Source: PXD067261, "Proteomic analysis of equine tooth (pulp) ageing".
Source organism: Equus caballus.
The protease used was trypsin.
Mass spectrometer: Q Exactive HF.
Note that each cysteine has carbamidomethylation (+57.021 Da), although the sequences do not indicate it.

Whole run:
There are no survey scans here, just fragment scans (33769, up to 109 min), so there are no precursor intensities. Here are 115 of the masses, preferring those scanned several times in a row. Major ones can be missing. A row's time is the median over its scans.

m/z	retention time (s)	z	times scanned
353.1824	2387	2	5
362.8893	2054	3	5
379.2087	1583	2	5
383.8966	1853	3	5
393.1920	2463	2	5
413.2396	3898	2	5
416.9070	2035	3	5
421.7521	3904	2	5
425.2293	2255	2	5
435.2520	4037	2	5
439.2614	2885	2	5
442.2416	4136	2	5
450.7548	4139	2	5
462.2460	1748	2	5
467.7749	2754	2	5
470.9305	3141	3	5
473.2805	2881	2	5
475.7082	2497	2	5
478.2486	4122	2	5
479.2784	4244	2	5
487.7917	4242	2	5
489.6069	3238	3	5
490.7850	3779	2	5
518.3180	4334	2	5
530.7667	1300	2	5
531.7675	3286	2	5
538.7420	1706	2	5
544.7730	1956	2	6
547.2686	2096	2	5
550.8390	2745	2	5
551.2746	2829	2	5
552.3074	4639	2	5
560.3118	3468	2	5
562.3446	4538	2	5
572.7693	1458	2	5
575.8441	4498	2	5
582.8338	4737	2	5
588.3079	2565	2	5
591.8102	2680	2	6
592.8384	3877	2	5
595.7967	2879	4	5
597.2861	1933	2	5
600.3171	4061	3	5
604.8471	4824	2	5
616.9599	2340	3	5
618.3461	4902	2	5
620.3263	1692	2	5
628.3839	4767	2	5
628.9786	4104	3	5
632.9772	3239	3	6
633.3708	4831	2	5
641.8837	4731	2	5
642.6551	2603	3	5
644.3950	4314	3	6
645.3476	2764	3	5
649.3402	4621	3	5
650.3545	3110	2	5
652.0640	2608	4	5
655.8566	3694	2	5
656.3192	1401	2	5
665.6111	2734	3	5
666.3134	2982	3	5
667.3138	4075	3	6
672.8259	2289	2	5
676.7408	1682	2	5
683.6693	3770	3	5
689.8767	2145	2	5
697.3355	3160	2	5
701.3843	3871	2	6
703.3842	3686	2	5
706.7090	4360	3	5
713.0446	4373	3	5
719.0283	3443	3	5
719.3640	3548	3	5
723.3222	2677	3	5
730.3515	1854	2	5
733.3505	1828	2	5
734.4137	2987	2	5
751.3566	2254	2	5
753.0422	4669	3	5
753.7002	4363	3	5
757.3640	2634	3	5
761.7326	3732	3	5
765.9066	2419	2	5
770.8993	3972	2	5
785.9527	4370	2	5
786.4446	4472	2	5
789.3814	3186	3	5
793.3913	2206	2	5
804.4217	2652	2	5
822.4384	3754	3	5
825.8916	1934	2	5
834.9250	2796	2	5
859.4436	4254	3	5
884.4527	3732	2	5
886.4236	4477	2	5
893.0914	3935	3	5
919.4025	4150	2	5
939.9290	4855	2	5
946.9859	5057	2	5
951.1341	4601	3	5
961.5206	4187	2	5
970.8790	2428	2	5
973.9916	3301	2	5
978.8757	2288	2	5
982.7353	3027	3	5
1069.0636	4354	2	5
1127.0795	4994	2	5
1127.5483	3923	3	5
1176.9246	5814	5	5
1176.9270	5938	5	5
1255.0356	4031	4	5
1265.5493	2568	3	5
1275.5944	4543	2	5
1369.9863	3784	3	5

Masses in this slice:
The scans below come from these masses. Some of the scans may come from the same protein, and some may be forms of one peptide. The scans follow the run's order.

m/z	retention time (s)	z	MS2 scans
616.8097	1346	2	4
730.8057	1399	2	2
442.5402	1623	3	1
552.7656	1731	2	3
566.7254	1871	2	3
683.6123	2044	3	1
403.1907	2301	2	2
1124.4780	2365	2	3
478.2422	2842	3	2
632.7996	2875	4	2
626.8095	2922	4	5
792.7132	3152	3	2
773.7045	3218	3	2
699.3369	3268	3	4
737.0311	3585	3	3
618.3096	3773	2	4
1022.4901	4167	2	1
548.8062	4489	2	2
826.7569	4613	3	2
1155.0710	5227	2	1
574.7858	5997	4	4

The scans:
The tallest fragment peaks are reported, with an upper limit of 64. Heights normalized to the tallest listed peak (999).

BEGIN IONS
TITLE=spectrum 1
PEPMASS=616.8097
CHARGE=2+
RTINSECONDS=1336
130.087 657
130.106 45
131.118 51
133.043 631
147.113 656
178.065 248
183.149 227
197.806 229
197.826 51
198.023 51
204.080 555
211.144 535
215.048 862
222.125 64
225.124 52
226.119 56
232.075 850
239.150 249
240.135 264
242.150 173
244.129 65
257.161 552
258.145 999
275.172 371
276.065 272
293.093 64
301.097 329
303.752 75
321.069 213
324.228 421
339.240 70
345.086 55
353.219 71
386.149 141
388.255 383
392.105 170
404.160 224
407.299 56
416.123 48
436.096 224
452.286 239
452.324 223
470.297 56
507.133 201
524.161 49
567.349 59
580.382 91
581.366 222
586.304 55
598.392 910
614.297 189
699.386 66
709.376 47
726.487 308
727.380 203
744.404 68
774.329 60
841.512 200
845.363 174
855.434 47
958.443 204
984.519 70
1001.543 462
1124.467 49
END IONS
Likeliest peptide: ACCDKPLLQK (confidence 0.99)
Protein: Albumin (ALB, P35747)
Annotation:
y1 +K: 147.113
y2 +Q: 275.172
y3 +L: 388.255
y5 +PL: 598.392
y6 +K: 726.487
y7 +D: 841.512
y8 +C: 1001.543
b2 +AC: 232.075
b3 +C: 392.105
b4 +D: 507.133
b7 +KPL: 845.363
b8 +L: 958.443
y1-NH3: 130.087
y2-H2O: 257.161
y2-NH3: 258.145
y5-NH3: 581.366
y8-NH3: 984.519
a2: 204.080
PL-CO internal: 183.149
PL internal: 211.144
LQ internal: 242.150
DK internal: 244.129
CD internal: 276.065
CC internal: 321.069
PLL internal: 324.228
KPL internal: 339.240
CDK internal: 404.160
CCD internal: 436.096
PLLQ internal: 452.286
KPLL internal: 452.324
C(cam) immonium: 133.043

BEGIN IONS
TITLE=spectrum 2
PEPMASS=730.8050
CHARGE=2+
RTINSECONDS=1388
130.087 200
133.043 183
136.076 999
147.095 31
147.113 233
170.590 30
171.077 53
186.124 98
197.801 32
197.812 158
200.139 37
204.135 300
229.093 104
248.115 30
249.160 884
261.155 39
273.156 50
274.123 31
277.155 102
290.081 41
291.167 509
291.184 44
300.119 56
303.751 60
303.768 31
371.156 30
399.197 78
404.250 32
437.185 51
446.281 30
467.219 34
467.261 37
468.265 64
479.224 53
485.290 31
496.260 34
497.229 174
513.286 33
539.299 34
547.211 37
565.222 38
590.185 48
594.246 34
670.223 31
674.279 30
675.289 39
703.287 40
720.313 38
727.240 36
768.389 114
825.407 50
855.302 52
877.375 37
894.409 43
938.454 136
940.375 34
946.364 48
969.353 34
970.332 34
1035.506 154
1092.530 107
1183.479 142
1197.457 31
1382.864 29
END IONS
Likeliest peptide: YICEHQDSISGK with an aluminium ion in place of three protons (+23.958 Da); the site is not settled (confidence 0.90)
Protein: Albumin (ALB, P35747)
Annotation:
y1 +K: 147.113
y2 +G: 204.135
y3 +S: 291.167
y4 +I: 404.250
b2 +YI: 277.155
b3 +C: 437.185
b4 +E[+23.9581]: 590.185
b5 +H: 727.240
b6 +Q: 855.302
b7 +D: 970.332
y1-NH3: 130.087
y2-H2O: 186.124
y3-H2O: 273.156
a2: 249.160
IC internal: 274.123
C(cam) immonium: 133.043
Y immonium: 136.076

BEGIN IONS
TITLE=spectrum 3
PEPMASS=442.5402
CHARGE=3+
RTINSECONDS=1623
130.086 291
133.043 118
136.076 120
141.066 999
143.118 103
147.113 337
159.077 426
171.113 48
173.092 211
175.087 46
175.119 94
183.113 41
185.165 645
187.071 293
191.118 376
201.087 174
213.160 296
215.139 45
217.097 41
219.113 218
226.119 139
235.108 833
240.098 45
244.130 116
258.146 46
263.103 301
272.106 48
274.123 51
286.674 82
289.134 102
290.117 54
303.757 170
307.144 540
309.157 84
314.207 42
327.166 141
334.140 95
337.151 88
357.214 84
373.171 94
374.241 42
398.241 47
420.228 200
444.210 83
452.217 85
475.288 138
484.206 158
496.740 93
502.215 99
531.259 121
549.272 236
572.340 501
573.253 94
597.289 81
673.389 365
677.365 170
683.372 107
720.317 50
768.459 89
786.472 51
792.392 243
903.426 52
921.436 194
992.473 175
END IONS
Likeliest peptide: ADFAEDKEICK (confidence 0.99)
Protein: Albumin (ALB, P35747)
Annotation:
y1 +K: 147.113
y2 +C: 307.144
y3 +I: 420.228
y4 +E: 549.272
y5 +K: 677.365
y6 +D: 792.392
y7 +E: 921.436
y8 +A: 992.473
y8^2+: 496.740
b2 +AD: 187.071
b3 +F: 334.140
y1-NH3: 130.086
y2-H2O: 289.134
y2-NH3: 290.117
y4-H2O: 531.259
y7-H2O: 903.426
y7-H2O^2+: 452.217
a2: 159.077
EDK internal: 373.171
AEDK internal: 444.210
EDKE internal: 502.215
C(cam) immonium: 133.043

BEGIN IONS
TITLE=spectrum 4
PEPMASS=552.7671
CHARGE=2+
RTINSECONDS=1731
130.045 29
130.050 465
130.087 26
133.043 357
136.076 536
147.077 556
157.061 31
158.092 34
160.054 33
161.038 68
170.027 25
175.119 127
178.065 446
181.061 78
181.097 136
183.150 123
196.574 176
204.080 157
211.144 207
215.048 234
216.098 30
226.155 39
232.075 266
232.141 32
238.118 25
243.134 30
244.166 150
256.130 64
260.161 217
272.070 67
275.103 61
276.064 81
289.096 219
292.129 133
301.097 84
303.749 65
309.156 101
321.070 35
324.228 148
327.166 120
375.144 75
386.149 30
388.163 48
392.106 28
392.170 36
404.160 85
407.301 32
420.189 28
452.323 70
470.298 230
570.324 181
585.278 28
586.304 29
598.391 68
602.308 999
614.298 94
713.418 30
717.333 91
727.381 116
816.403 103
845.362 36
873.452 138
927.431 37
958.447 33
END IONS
Relative to scan 1, the neutral mass is about 128.09 Da lighter. Shared peaks include that scan's b2, b3, b7 and b8. Moved by the same mass: that scan's y5 to 470.298 (y4 here), y6 to 598.391 (y5 here), y7 to 713.418 (y6 here), y8 to 873.452 (y7 here).
Likeliest peptide: ACCDKPLLQ (confidence 0.90)
Protein: Albumin (ALB, P35747)
Annotation:
y1 +Q: 147.077
y2 +L: 260.161
y4 +PL: 470.298
y5 +K: 598.391
y6 +D: 713.418
y7 +C: 873.452
b2 +AC: 232.075
b3 +C: 392.106
b7: 845.362
b8 +L: 958.447
y1-NH3: 130.050
y2-NH3: 243.134
a2: 204.080
PLL internal: 324.228
CDK internal: 404.160
KPLL internal: 452.323
C(cam) immonium: 133.043

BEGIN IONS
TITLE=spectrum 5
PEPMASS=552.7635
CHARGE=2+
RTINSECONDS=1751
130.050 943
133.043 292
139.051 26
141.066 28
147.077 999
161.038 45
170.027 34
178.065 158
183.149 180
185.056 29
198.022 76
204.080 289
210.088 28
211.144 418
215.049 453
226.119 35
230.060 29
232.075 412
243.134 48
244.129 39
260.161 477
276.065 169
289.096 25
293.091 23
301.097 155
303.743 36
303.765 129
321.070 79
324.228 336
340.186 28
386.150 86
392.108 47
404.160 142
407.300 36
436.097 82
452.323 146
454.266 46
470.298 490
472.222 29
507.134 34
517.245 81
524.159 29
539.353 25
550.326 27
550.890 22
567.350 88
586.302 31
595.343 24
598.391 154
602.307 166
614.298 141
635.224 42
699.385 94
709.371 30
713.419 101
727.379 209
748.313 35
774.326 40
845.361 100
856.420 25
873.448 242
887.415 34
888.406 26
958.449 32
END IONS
Same precursor as scan 4 and at about the same time. Shared peaks include that scan's b7, b8, y1, y2, y4, y5, y6 and y7.
Likeliest peptide: ACCDKPLLQ (confidence 0.99)
Protein: Albumin (ALB, P35747)
Annotation:
y1 +Q: 147.077
y2 +L: 260.161
y4 +PL: 470.298
y5 +K: 598.391
y6 +D: 713.419
y7 +C: 873.448
y8^2+ +C: 517.245
b2 +AC: 232.075
b3 +C: 392.108
b4 +D: 507.134
b5 +K: 635.224
b7 +PL: 845.361
b8 +L: 958.449
y1-NH3: 130.050
y2-NH3: 243.134
y7-NH3: 856.420
a2: 204.080
PL-CO internal: 183.149
PL internal: 211.144
DK internal: 244.129
CD internal: 276.065
CC internal: 321.070
PLL internal: 324.228
CDK internal: 404.160
CCD internal: 436.097
KPLL internal: 452.323
DKPL internal: 454.266
C(cam) immonium: 133.043

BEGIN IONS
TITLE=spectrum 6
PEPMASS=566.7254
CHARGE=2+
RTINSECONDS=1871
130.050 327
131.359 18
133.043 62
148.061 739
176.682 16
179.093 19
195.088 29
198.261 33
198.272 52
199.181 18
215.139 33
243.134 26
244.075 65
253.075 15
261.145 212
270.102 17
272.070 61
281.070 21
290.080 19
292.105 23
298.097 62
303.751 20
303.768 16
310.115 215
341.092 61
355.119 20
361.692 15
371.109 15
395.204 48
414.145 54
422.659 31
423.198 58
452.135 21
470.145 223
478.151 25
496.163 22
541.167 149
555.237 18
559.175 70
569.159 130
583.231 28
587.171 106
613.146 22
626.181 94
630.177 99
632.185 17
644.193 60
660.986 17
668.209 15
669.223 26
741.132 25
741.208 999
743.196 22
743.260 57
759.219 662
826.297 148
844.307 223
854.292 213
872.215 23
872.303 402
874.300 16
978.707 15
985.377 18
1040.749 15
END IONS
Likeliest peptide: ECCHGDLLE (confidence 0.99)
Protein: Albumin (ALB, P35747)
Annotation:
y1 +E: 148.061
y2 +L: 261.145
b2 +EC: 290.080
b4 +CH: 587.171
b5 +G: 644.193
b6 +D: 759.219
b7 +L: 872.303
y1-H2O: 130.050
y2-H2O: 243.134
b2-H2O: 272.070
b4-H2O: 569.159
b5-H2O: 626.181
b6-H2O: 741.208
b6-H2O^2+: 371.109
b7-H2O: 854.292
a4: 559.175
a7: 844.307
HG internal: 195.088
CH-CO internal: 270.102
CH internal: 298.097
HGD internal: 310.115
CHG internal: 355.119
HGDL internal: 423.198
CHGD internal: 470.145
C(cam) immonium: 133.043

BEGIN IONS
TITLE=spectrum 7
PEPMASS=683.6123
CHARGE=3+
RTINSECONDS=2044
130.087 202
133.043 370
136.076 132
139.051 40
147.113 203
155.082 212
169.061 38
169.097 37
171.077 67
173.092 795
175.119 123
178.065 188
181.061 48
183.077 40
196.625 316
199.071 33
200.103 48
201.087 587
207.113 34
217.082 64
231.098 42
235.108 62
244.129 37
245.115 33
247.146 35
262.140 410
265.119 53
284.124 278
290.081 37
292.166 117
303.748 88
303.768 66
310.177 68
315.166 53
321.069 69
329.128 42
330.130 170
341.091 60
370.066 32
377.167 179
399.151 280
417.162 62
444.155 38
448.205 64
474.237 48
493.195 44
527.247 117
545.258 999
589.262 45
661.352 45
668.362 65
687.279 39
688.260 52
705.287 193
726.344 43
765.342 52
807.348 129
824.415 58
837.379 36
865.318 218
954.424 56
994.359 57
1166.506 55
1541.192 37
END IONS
Likeliest peptide: AEEYKADFTECCPADDK (confidence 0.99)
Protein: Albumin (ALB, P35747)
Annotation:
y1 +K: 147.113
y2 +D: 262.140
y3 +D: 377.167
y4 +A: 448.205
y5 +P: 545.258
y6 +C: 705.287
y7 +C: 865.318
y8 +E: 994.359
b2 +AE: 201.087
b3 +E: 330.130
b4 +Y: 493.195
b7 +KAD: 807.348
b8 +F: 954.424
y1-NH3: 130.087
y2-H2O: 244.129
y2-NH3: 245.115
y5-H2O: 527.247
y6-H2O: 687.279
y6-NH3: 688.260
b2-H2O: 183.077
b10-H2O: 1166.506
a2: 173.092
PA internal: 169.097
TE internal: 231.098
PAD internal: 284.124
EC internal: 290.081
YK internal: 292.166
KAD internal: 315.166
CC internal: 321.069
CPA internal: 329.128
PADD internal: 399.151
CPAD internal: 444.155
C(cam) immonium: 133.043
Y immonium: 136.076

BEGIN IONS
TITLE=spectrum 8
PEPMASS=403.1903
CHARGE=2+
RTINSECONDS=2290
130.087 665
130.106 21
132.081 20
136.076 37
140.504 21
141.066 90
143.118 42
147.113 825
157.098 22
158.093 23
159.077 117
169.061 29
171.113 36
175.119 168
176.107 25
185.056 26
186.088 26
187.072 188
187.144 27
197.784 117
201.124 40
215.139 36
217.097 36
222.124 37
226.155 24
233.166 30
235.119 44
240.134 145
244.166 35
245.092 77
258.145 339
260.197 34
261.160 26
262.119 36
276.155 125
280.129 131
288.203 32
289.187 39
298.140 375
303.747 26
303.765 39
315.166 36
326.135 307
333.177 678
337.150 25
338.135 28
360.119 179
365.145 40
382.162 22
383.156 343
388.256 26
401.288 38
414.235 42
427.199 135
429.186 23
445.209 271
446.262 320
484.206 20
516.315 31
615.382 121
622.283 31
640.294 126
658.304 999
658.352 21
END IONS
Likeliest peptide: FN[-17.0265]DLGEK (confidence 0.65)
Protein: Albumin (ALB, P35747), if the peptide is right
Annotation:
y1 +K: 147.113
y2 +E: 276.155
y3 +G: 333.177
y4 +L: 446.262
y6 +N[-17.0265]D: 658.304
b2 +FN[-17.0265]: 245.092
b3 +D: 360.119
y1-NH3: 130.087
y2-H2O: 258.145
y3-H2O: 315.166
y6-H2O: 640.294
a2: 217.097
LG-CO internal: 143.118
GE-CO internal: 159.077
GE-H2O internal: 169.061
LG internal: 171.113
GE internal: 187.072
N[-17.0265]DL internal: 326.135
N[-17.0265]DLG internal: 383.156

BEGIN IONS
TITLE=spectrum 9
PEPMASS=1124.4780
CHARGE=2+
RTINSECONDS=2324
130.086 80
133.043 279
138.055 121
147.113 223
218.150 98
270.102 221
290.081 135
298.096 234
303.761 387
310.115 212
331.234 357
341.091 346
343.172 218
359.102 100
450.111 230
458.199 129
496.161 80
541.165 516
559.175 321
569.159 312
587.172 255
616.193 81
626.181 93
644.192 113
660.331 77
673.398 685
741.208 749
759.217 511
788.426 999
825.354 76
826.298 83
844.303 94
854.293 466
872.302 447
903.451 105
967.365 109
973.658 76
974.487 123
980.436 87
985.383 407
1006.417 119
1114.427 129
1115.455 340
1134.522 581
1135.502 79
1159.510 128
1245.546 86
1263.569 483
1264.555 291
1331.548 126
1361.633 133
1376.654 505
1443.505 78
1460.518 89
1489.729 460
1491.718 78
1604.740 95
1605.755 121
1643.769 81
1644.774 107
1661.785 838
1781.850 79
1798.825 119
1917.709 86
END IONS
Against scan 6, the neutral mass is about 1115.51 Da heavier. The peaks in common include scan 6's b2, b4, b5, b6 and b7. Moved by the same mass: that scan's y1 to 1263.569 (y11 here), y2 to 1376.654 (y12 here).
Likeliest peptide: ECCHGDLLECADDRADLAK (confidence 0.99)
Protein: Albumin (ALB, P35747)
Annotation:
y1 +K: 147.113
y2 +A: 218.150
y3 +L: 331.234
y6 +RAD: 673.398
y7 +D: 788.426
y8 +D: 903.451
y9 +A: 974.487
y10 +C: 1134.522
y11 +E: 1263.569
y12 +L: 1376.654
y13 +L: 1489.729
y15 +GD: 1661.785
y16 +H: 1798.825
b2 +EC: 290.081
b3 +C: 450.111
b4 +H: 587.172
b5 +G: 644.192
b6 +D: 759.217
b7 +L: 872.302
b8 +L: 985.383
b9 +E: 1114.427
b12 +CAD: 1460.518
b16: 1917.709
y1-NH3: 130.086
y11-H2O: 1245.546
y15-H2O: 1643.769
b4-H2O: 569.159
b5-H2O: 626.181
b6-H2O: 741.208
b7-H2O: 854.293
b8-H2O: 967.365
a4: 559.175
a5: 616.193
a7: 844.303
CH-CO internal: 270.102
CH internal: 298.096
HGD internal: 310.115
DRA internal: 343.172
ADDR internal: 458.199
C(cam) immonium: 133.043
y15-H2O isotope: 1644.774

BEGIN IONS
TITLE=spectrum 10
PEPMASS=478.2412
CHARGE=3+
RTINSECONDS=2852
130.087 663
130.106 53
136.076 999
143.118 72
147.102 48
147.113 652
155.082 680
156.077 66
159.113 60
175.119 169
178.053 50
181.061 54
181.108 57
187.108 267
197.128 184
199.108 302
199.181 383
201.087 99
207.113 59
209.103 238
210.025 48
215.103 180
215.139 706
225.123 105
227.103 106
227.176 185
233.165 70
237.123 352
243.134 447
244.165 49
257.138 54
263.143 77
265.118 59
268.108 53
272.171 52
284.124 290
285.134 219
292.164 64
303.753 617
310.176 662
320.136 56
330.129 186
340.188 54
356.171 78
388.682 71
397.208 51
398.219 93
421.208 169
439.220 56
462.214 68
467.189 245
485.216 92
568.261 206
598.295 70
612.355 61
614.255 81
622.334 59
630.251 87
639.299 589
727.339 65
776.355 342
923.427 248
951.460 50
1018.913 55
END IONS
Likeliest peptide: GPELLFHAEEYK (confidence 0.99)
Protein: Albumin (ALB, P35747)
Annotation:
y1 +K: 147.113
y2 +Y: 310.176
y3 +E: 439.220
y4 +E: 568.261
y5 +A: 639.299
y6 +H: 776.355
y6^2+: 388.682
y7 +F: 923.427
y7^2+: 462.214
b2 +GP: 155.082
b3 +E: 284.124
b4 +L: 397.208
y1-NH3: 130.087
y2-H2O: 292.164
y3-H2O: 421.208
HA-CO internal: 181.108
PE-CO internal: 199.108
LL-CO internal: 199.181
AE internal: 201.087
HA internal: 209.103
EL-CO internal: 215.139
EL-H2O internal: 225.123
PE internal: 227.103
LL internal: 227.176
EL internal: 243.134
FH-CO internal: 257.138
FH internal: 285.134
AEE internal: 330.129
PEL internal: 340.188
FHA internal: 356.171
LFH internal: 398.219
HAEE internal: 467.189
FHAE internal: 485.216
Y immonium: 136.076

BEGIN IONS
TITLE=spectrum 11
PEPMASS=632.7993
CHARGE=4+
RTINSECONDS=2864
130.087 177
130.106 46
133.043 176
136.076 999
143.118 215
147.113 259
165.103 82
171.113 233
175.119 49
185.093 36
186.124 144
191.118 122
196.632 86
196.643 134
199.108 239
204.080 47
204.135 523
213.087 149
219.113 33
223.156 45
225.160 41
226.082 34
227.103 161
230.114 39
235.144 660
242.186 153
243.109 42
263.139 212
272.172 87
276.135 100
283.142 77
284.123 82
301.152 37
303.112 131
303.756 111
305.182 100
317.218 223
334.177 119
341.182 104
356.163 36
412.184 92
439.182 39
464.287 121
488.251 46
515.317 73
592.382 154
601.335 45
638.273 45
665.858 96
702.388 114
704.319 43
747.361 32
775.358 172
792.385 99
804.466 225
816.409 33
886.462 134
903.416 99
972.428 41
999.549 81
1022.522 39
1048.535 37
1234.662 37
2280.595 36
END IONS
Likeliest peptide: LKPEPDAQCAAFQEDPDKFLGK and an aluminium ion in place of three protons (+23.958 Da), position not fixed by the fragments (confidence 0.90)
Protein: Albumin (ALB, P35747)
Annotation:
y1 +K: 147.113
y2 +G: 204.135
y3 +L: 317.218
y4 +F: 464.287
y5 +K: 592.382
y7 +PD: 804.466
y9 +ED: 1048.535
b2 +LK: 242.186
b6: 704.319
b7 +A: 775.358
b8 +Q: 903.416
y1-NH3: 130.087
y2-H2O: 186.124
b2-NH3: 225.160
a7: 747.361
PDA internal: 284.123
CAA internal: 303.112
PDK internal: 341.182
PDAQ internal: 412.184
PDKF internal: 488.251
PDKFL internal: 601.335
C(cam) immonium: 133.043

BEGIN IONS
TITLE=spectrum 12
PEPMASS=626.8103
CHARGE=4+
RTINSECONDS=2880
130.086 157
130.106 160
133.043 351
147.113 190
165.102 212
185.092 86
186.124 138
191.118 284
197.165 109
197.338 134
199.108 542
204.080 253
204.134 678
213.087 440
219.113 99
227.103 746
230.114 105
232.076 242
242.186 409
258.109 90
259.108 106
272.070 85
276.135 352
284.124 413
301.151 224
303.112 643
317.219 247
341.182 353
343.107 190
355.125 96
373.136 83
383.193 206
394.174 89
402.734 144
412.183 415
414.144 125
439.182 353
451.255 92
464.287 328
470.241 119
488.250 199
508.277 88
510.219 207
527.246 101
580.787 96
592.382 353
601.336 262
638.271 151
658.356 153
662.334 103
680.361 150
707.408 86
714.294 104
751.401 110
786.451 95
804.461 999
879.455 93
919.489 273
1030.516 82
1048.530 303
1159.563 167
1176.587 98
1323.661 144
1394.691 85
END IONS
Relative to scan 11, the neutral mass is about 23.96 Da lighter. The peaks in common include that scan's b2, y1, y2, y3, y4, y5, y7 and y9. Shifted by that mass: scan 11's b6 to 680.361, b7 to 751.401, b8 to 879.455.
Likeliest peptide: LKPEPDAQCAAFQEDPDKFLGK (confidence 0.99)
Protein: Albumin (ALB, P35747)
Annotation:
y1 +K: 147.113
y2 +G: 204.134
y3 +L: 317.219
y4 +F: 464.287
y5 +K: 592.382
y6 +D: 707.408
y7 +P: 804.461
y7^2+: 402.734
y8 +D: 919.489
y9 +E: 1048.530
y10 +Q: 1176.587
y11 +F: 1323.661
y11^2+: 662.334
y12 +A: 1394.691
b2 +LK: 242.186
b6: 680.361
b7 +A: 751.401
b8 +Q: 879.455
y1-NH3: 130.086
y2-H2O: 186.124
y7-H2O: 786.451
y9-H2O: 1030.516
y10-NH3: 1159.563
b4-NH3: 451.255
PDA internal: 284.124
CAA internal: 303.112
PDK internal: 341.182
QED-H2O internal: 355.125
QED internal: 373.136
PDAQ internal: 412.183
PEPD internal: 439.182
PDKF internal: 488.250
PEPDA internal: 510.219
PDKFL internal: 601.336
PDKFLG internal: 658.356
C(cam) immonium: 133.043

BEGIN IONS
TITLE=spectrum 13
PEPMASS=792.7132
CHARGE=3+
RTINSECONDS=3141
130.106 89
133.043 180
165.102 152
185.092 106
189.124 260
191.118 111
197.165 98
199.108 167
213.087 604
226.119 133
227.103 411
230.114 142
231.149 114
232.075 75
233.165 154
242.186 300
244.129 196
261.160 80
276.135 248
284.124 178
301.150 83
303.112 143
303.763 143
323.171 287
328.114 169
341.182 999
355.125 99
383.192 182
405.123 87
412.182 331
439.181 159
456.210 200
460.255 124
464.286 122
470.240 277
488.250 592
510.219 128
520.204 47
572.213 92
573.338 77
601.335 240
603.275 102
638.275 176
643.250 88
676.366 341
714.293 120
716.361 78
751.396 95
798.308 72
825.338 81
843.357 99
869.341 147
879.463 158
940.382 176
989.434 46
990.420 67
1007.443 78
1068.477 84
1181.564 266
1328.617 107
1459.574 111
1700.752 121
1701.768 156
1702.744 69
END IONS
Against scan 12, this peptide measures about 128.09 Da lighter. Recurring here: that scan's b2, b7 and b8. Shifted by that mass: scan 12's y3 to 189.124 (y2 here), y5 to 464.286 (y4 here), y7 to 676.366 (y6 here).
Likeliest peptide: LKPEPDAQCAAFQEDPDKFLG (confidence 0.90)
Protein: Albumin (ALB, P35747)
Annotation:
y2 +LG: 189.124
y4 +KF: 464.286
y6 +PD: 676.366
b2 +LK: 242.186
b7: 751.396
b8 +Q: 879.463
b11 +CAA: 1181.564
b12 +F: 1328.617
b15 +QED: 1700.752
C(cam) immonium: 133.043
b15 isotope: 1701.768

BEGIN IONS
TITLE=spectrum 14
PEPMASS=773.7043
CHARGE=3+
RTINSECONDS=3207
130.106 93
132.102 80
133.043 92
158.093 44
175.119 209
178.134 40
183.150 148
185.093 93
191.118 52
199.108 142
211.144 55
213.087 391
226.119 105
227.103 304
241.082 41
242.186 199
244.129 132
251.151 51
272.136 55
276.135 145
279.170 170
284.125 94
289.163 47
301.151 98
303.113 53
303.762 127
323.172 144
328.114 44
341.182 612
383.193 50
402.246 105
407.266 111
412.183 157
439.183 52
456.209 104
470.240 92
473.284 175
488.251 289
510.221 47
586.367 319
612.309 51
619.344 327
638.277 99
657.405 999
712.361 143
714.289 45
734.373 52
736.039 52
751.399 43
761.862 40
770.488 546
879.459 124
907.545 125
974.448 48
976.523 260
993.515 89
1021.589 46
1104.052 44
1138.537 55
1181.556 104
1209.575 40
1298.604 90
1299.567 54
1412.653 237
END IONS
Compared with scan 13, the neutral mass is about 57.03 Da lighter. The peaks in common include scan 13's b2, b7, b8 and b11. Moved by the same mass: that scan's y2 to 132.102 (y1 here), y4 to 407.266 (y3 here), y6 to 619.344 (y5 here).
Likeliest peptide: LKPEPDAQCAAFQEDPDKFL (confidence 0.90)
Protein: Albumin (ALB, P35747)
Annotation:
y1 +L: 132.102
y2 +F: 279.170
y3 +K: 407.266
y5 +PD: 619.344
y6 +D: 734.373
y9 +FQE: 1138.537
y10 +A: 1209.575
b2 +LK: 242.186
b7: 751.399
b8 +Q: 879.459
b11 +CAA: 1181.556
y8-NH3: 974.448
C(cam) immonium: 133.043

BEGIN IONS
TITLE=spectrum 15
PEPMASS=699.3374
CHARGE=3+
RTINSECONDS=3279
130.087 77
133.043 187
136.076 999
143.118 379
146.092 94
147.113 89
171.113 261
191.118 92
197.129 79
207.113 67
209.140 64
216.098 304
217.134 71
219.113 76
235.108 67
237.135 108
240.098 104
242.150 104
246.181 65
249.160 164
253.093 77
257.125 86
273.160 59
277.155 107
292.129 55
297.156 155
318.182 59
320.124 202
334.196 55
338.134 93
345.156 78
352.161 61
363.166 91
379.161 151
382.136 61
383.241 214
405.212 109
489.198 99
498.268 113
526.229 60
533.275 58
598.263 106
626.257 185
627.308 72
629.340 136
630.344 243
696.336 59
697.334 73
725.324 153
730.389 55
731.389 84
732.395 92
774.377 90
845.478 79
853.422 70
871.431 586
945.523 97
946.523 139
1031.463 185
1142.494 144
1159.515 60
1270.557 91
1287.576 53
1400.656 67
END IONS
Likeliest peptide: VAFSQYLQQCPFEDHVK (confidence 0.99)
Protein: Albumin (ALB, P35747)
Annotation:
y1 +K: 147.113
y2 +V: 246.181
y3 +H: 383.241
y4 +D: 498.268
y5 +E: 627.308
y6 +F: 774.377
y7 +P: 871.431
y8 +C: 1031.463
y9 +Q: 1159.515
y10 +Q: 1287.576
y11 +L: 1400.656
b2 +VA: 171.113
b3 +F: 318.182
b4 +S: 405.212
b5 +Q: 533.275
b6 +Y: 696.336
y1-NH3: 130.087
y7-H2O: 853.422
y9-NH3: 1142.494
y10-NH3: 1270.557
a2: 143.118
AF-CO internal: 191.118
FS-CO internal: 207.113
HV-CO internal: 209.140
SQ internal: 216.098
AF internal: 219.113
FS internal: 235.108
HV internal: 237.135
LQ internal: 242.150
YL-CO internal: 249.160
DH internal: 253.093
QQ internal: 257.125
YL internal: 277.155
QY internal: 292.129
FSQ-H2O internal: 345.156
DHV internal: 352.161
FSQ internal: 363.166
SQY internal: 379.161
EDH internal: 382.136
PFED internal: 489.198
FSQY internal: 526.229
PFEDH internal: 626.257
PFEDHV internal: 725.324
C(cam) immonium: 133.043
Y immonium: 136.076

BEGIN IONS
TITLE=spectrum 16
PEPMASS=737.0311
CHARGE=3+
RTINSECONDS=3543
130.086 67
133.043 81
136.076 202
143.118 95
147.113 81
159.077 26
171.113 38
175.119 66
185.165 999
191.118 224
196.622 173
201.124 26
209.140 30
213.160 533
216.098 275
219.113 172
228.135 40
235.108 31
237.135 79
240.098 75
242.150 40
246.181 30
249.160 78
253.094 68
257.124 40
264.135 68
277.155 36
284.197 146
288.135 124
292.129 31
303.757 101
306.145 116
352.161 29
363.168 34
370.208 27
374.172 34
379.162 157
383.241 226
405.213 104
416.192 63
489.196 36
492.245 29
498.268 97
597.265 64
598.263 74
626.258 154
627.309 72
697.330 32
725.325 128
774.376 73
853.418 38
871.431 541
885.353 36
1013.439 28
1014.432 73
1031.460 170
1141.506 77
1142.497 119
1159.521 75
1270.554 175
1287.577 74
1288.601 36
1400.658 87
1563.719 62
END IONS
Relative to scan 15, this peptide measures about 113.08 Da heavier. Recurring here: scan 15's y4, y5, y6, y7, y8, y9, y10 and y11. Moved by the same mass: that scan's b2 to 284.197 (b3 here).
Likeliest peptide: LVAFSQYLQQCPFEDHVK (confidence 0.99)
Protein: Albumin (ALB, P35747)
Annotation:
y1 +K: 147.113
y2 +V: 246.181
y3 +H: 383.241
y4 +D: 498.268
y5 +E: 627.309
y6 +F: 774.376
y7 +P: 871.431
y8 +C: 1031.460
y9 +Q: 1159.521
y10 +Q: 1287.577
y11 +L: 1400.658
y12 +Y: 1563.719
b2 +LV: 213.160
b3 +A: 284.197
y1-NH3: 130.086
y7-H2O: 853.418
y8-NH3: 1014.432
y9-H2O: 1141.506
y9-NH3: 1142.497
y10-NH3: 1270.554
a2: 185.165
VA-CO internal: 143.118
VA internal: 171.113
AF-CO internal: 191.118
HV-CO internal: 209.140
SQ internal: 216.098
AF internal: 219.113
FS internal: 235.108
HV internal: 237.135
LQ internal: 242.150
YL-CO internal: 249.160
DH internal: 253.094
QQ internal: 257.124
QY-CO internal: 264.135
YL internal: 277.155
AFS-H2O internal: 288.135
QY internal: 292.129
AFS internal: 306.145
DHV internal: 352.161
FSQ internal: 363.168
LQQ internal: 370.208
PFE internal: 374.172
SQY internal: 379.162
QYL internal: 405.213
PFED internal: 489.196
SQYL internal: 492.245
PFEDH internal: 626.258
PFEDHV internal: 725.325
C(cam) immonium: 133.043
Y immonium: 136.076

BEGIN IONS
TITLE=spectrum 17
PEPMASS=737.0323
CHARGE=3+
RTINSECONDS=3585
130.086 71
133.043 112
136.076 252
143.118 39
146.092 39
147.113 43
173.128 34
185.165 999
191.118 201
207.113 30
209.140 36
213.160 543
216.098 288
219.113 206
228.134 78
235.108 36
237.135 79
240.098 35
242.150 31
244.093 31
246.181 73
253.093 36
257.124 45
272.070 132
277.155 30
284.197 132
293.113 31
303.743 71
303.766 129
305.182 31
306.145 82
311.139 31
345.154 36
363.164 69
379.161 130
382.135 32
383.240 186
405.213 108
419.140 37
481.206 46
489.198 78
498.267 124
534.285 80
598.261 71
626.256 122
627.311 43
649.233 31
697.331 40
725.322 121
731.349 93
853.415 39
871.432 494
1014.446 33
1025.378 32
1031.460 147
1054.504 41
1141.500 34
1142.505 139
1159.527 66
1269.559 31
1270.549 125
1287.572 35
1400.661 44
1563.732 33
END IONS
Same precursor as scan 16. Shared peaks include scan 16's y4, y5, y7, y8, y9, y10, y11 and y12.
Likeliest peptide: LVAFSQYLQQCPFEDHVK (confidence 0.99)
Protein: Albumin (ALB, P35747)
Annotation:
y1 +K: 147.113
y2 +V: 246.181
y3 +H: 383.240
y4 +D: 498.267
y5 +E: 627.311
y7 +PF: 871.432
y8 +C: 1031.460
y9 +Q: 1159.527
y10 +Q: 1287.572
y11 +L: 1400.661
y12 +Y: 1563.732
b2 +LV: 213.160
b3 +A: 284.197
y1-NH3: 130.086
y7-H2O: 853.415
y8-NH3: 1014.446
y9-H2O: 1141.500
y9-NH3: 1142.505
y10-H2O: 1269.559
y10-NH3: 1270.549
a2: 185.165
p-NH3^3+: 731.349
AF-CO internal: 191.118
FS-CO internal: 207.113
HV-CO internal: 209.140
SQ internal: 216.098
AF internal: 219.113
FS internal: 235.108
HV internal: 237.135
LQ internal: 242.150
DH internal: 253.093
QQ internal: 257.124
YL internal: 277.155
AFS internal: 306.145
FSQ-H2O internal: 345.154
FSQ internal: 363.164
SQY internal: 379.161
EDH internal: 382.135
QYL internal: 405.213
EDHV internal: 481.206
PFED internal: 489.198
PFEDH internal: 626.256
PFEDHV internal: 725.322
C(cam) immonium: 133.043
Y immonium: 136.076

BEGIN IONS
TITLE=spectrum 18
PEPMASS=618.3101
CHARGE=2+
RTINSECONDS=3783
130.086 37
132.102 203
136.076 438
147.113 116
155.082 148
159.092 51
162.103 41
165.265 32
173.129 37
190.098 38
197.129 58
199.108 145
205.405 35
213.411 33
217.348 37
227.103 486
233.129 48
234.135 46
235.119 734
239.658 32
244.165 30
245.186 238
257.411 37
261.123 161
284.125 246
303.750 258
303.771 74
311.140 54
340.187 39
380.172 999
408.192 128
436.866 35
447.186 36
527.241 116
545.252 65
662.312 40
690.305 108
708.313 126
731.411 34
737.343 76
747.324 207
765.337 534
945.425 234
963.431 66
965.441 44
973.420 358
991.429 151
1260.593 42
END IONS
Likeliest peptide: HPYFYGPELL (confidence 0.99)
Protein: Albumin (ALB, P35747)
Annotation:
y1 +L: 132.102
y2 +L: 245.186
b2 +HP: 235.119
b4 +YF: 545.252
b5 +Y: 708.313
b6 +G: 765.337
b8 +PE: 991.429
b3-H2O: 380.172
b4-H2O: 527.241
b5-H2O: 690.305
b6-H2O: 747.324
b8-H2O: 973.420
a6: 737.343
a8: 963.431
GP internal: 155.082
PE-CO internal: 199.108
PE internal: 227.103
PY-CO internal: 233.129
PY internal: 261.123
GPE internal: 284.125
YF internal: 311.140
PEL internal: 340.187
PYF internal: 408.192
YGPE internal: 447.186
Y immonium: 136.076

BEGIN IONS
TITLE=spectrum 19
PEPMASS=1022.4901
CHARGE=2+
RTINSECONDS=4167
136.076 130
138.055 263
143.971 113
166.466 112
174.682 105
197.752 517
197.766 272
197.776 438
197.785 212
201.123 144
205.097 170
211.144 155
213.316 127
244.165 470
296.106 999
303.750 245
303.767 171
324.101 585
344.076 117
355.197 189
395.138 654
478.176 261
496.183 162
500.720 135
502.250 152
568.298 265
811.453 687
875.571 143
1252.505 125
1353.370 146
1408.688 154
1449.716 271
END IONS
Likeliest peptide: CYATVFDQFTPLVEEPK (confidence 0.90)
Protein: a variant or close relative of Albumin (ALB, P35747)
Annotation:
y2 +PK: 244.165
y4 +EE: 502.250
y7 +PLV: 811.453
y12: 1449.716
b2 +CY: 324.101
b3 +A: 395.138
b4 +T: 496.183
y3-H2O: 355.197
b4-H2O: 478.176
a2: 296.106
TV internal: 201.123
PL internal: 211.144
PLVEE internal: 568.298
Y immonium: 136.076

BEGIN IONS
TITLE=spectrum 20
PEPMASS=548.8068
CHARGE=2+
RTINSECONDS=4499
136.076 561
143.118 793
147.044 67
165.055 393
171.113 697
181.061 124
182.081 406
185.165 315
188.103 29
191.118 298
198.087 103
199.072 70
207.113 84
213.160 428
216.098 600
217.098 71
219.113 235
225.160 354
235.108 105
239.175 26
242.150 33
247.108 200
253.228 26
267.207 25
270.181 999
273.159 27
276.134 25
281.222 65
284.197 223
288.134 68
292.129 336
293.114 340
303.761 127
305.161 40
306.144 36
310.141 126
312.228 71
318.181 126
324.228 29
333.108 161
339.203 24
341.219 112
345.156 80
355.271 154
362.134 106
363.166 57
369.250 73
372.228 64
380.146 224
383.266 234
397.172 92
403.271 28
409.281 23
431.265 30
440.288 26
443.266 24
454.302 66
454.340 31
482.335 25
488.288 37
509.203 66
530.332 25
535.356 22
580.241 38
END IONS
Likeliest peptide: GLVLVAFSQY (confidence 0.99)
Protein: Albumin (ALB, P35747)
Annotation:
y1 +Y: 182.081
y2 +Q: 310.141
y3 +S: 397.172
b2 +GL: 171.113
b3 +V: 270.181
b4 +L: 383.266
b5 +V: 482.335
y2-H2O: 292.129
y2-NH3: 293.114
y3-NH3: 380.146
b6-H2O: 535.356
a2: 143.118
a4: 355.271
a5: 454.340
LV-CO internal: 185.165
SQ-CO internal: 188.103
AF-CO internal: 191.118
SQ-H2O internal: 198.087
FS-CO internal: 207.113
LV internal: 213.160
SQ internal: 216.098
FS-H2O internal: 217.098
AF internal: 219.113
FS internal: 235.108
LVA internal: 284.197
AFS-H2O internal: 288.134
AFS internal: 306.144
VLV internal: 312.228
VAF internal: 318.181
FSQ-H2O internal: 345.156
FSQ internal: 363.166
LVAF internal: 431.265
Y immonium: 136.076

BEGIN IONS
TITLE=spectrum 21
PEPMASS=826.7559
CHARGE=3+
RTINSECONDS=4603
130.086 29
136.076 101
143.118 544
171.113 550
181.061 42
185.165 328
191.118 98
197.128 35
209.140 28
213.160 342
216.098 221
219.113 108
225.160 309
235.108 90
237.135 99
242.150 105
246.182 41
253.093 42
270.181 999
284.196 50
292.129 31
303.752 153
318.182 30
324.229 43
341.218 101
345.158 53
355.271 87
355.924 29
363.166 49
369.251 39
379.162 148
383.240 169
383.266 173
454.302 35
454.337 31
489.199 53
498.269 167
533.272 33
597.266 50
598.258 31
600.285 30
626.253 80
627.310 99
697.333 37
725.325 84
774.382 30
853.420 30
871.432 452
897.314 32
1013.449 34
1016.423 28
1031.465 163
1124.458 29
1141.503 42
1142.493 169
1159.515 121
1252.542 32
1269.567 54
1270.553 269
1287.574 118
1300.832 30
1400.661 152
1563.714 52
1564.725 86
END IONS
Against scan 17, this peptide measures about 269.17 Da heavier. Shared peaks include scan 17's y4, y5, y7, y8, y9, y10, y11 and y12.
Likeliest peptide: GLVLVAFSQYLQQCPFEDHVK (confidence 0.99)
Protein: Albumin (ALB, P35747)
Annotation:
y2 +VK: 246.182
y3 +H: 383.240
y4 +D: 498.269
y5 +E: 627.310
y6 +F: 774.382
y7 +P: 871.432
y8 +C: 1031.465
y9 +Q: 1159.515
y10 +Q: 1287.574
y11 +L: 1400.661
y12 +Y: 1563.714
b2 +GL: 171.113
b3 +V: 270.181
b4 +L: 383.266
y1-NH3: 130.086
y7-H2O: 853.420
y8-H2O: 1013.449
y9-H2O: 1141.503
y9-NH3: 1142.493
y10-H2O: 1269.567
y10-NH3: 1270.553
a2: 143.118
a4: 355.271
LV-CO internal: 185.165
AF-CO internal: 191.118
HV-CO internal: 209.140
LV internal: 213.160
SQ internal: 216.098
AF internal: 219.113
FS internal: 235.108
HV internal: 237.135
LQ internal: 242.150
DH internal: 253.093
LVA internal: 284.196
QY internal: 292.129
VAF internal: 318.182
FSQ-H2O internal: 345.158
FSQ internal: 363.166
SQY internal: 379.162
PFED internal: 489.199
QYLQ internal: 533.272
PFEDH internal: 626.253
PFEDHV internal: 725.325
Y immonium: 136.076
y12 isotope: 1564.725

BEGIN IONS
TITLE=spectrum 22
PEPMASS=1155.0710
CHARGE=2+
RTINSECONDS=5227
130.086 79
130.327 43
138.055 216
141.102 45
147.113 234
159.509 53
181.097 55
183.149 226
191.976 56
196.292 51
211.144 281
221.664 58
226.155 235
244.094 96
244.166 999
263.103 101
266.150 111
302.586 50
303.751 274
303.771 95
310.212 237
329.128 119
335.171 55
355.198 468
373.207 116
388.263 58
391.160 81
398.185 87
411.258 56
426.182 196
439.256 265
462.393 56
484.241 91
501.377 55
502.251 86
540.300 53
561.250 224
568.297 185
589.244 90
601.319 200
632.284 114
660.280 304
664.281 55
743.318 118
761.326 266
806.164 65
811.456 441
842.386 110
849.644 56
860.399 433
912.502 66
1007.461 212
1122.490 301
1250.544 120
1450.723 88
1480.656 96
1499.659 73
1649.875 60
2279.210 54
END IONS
Compared with scan 19, the neutral mass is about 265.16 Da heavier. Shared peaks include that scan's y2, y4 and y7.
Likeliest peptide: PPACYATVFDQFTPLVEEPK (confidence 0.90)
Protein: a variant or close relative of Albumin (ALB, P35747)
Annotation:
y1 +K: 147.113
y2 +P: 244.166
y3 +E: 373.207
y4 +E: 502.251
y5 +V: 601.319
y7 +PL: 811.456
y8 +T: 912.502
b3 +PPA: 266.150
b4 +C: 426.182
b5 +Y: 589.244
b6 +A: 660.280
b7 +T: 761.326
b8 +V: 860.399
b9 +F: 1007.461
b10 +D: 1122.490
b11 +Q: 1250.544
y1-NH3: 130.086
y2-H2O: 226.155
y3-H2O: 355.198
y4-H2O: 484.241
b7-H2O: 743.318
b8-H2O: 842.386
b13-H2O: 1480.656
a4: 398.185
a5: 561.250
a6: 632.284
PL-CO internal: 183.149
PL internal: 211.144
DQ internal: 244.094
FD internal: 263.103
PLV internal: 310.212
PAC internal: 329.128
FDQ internal: 391.160
TPLV internal: 411.258
PLVE internal: 439.256
PLVEE internal: 568.297

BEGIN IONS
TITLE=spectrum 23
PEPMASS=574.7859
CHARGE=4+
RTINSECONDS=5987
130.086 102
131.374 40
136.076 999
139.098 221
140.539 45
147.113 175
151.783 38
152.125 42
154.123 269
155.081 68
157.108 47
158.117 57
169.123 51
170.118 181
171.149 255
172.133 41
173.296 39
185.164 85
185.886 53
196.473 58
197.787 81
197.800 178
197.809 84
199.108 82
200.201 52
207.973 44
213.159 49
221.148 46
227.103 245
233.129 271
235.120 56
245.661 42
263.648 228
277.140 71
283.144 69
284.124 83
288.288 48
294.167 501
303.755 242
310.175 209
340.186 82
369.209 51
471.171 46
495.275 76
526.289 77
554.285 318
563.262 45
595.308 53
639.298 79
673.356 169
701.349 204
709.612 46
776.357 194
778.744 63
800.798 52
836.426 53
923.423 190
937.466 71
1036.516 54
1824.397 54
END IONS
Against scan 10, the neutral mass is about 863.41 Da heavier. Shared peaks include scan 10's y1, y2, y5, y6 and y7.
Likeliest peptide: RHPYFYGPELLFHAEEYK (confidence 0.99)
Protein: Albumin (ALB, P35747)
Annotation:
y1 +K: 147.113
y2 +Y: 310.175
y5 +AEE: 639.298
y6 +H: 776.357
y7 +F: 923.423
y8 +L: 1036.516
b2 +RH: 294.167
b4 +PY: 554.285
b5 +F: 701.349
y1-NH3: 130.086
b2-NH3: 277.140
a4: 526.289
a5: 673.356
GP internal: 155.081
PE-CO internal: 199.108
PE internal: 227.103
HP internal: 235.120
GPE internal: 284.124
PEL internal: 340.186
Y immonium: 136.076

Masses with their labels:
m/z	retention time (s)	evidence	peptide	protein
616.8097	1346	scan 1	ACCDKPLLQK	ALB
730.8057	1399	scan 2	YICEHQDSISGK, carrying an aluminium ion in place of three protons (+23.958 Da) at an undetermined site	ALB
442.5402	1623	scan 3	ADFAEDKEICK	ALB
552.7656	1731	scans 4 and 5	ACCDKPLLQ	ALB
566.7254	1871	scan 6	ECCHGDLLE	ALB
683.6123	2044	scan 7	AEEYKADFTECCPADDK	ALB
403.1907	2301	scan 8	FN[-17.0265]DLGEK (uncertain)	ALB, if the peptide is right
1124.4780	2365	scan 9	ECCHGDLLECADDRADLAK	ALB
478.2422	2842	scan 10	GPELLFHAEEYK	ALB
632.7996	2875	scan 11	LKPEPDAQCAAFQEDPDKFLGK, carrying an aluminium ion in place of three protons (+23.958 Da) at an undetermined site	ALB
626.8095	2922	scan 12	LKPEPDAQCAAFQEDPDKFLGK	ALB
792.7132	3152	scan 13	LKPEPDAQCAAFQEDPDKFLG	ALB
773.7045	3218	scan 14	LKPEPDAQCAAFQEDPDKFL	ALB
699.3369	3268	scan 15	VAFSQYLQQCPFEDHVK	ALB
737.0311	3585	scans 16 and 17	LVAFSQYLQQCPFEDHVK	ALB
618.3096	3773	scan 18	HPYFYGPELL	ALB
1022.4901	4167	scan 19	CYATVFDQFTPLVEEPK	a variant or close relative of ALB
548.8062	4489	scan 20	GLVLVAFSQY	ALB
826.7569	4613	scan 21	GLVLVAFSQYLQQCPFEDHVK	ALB
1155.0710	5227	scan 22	PPACYATVFDQFTPLVEEPK	a variant or close relative of ALB
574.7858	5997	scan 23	RHPYFYGPELLFHAEEYK	ALB

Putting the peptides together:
- Scans 1, 2, 3, 4, 5, 6, 7, 9, 10, 11, 12, 13, 14, 15, 16, 17, 18, 19, 20, 21, 22 and 23: 19 peptides of Albumin (ALB, P35747) or of its close relatives. Scan 8 may belong here too.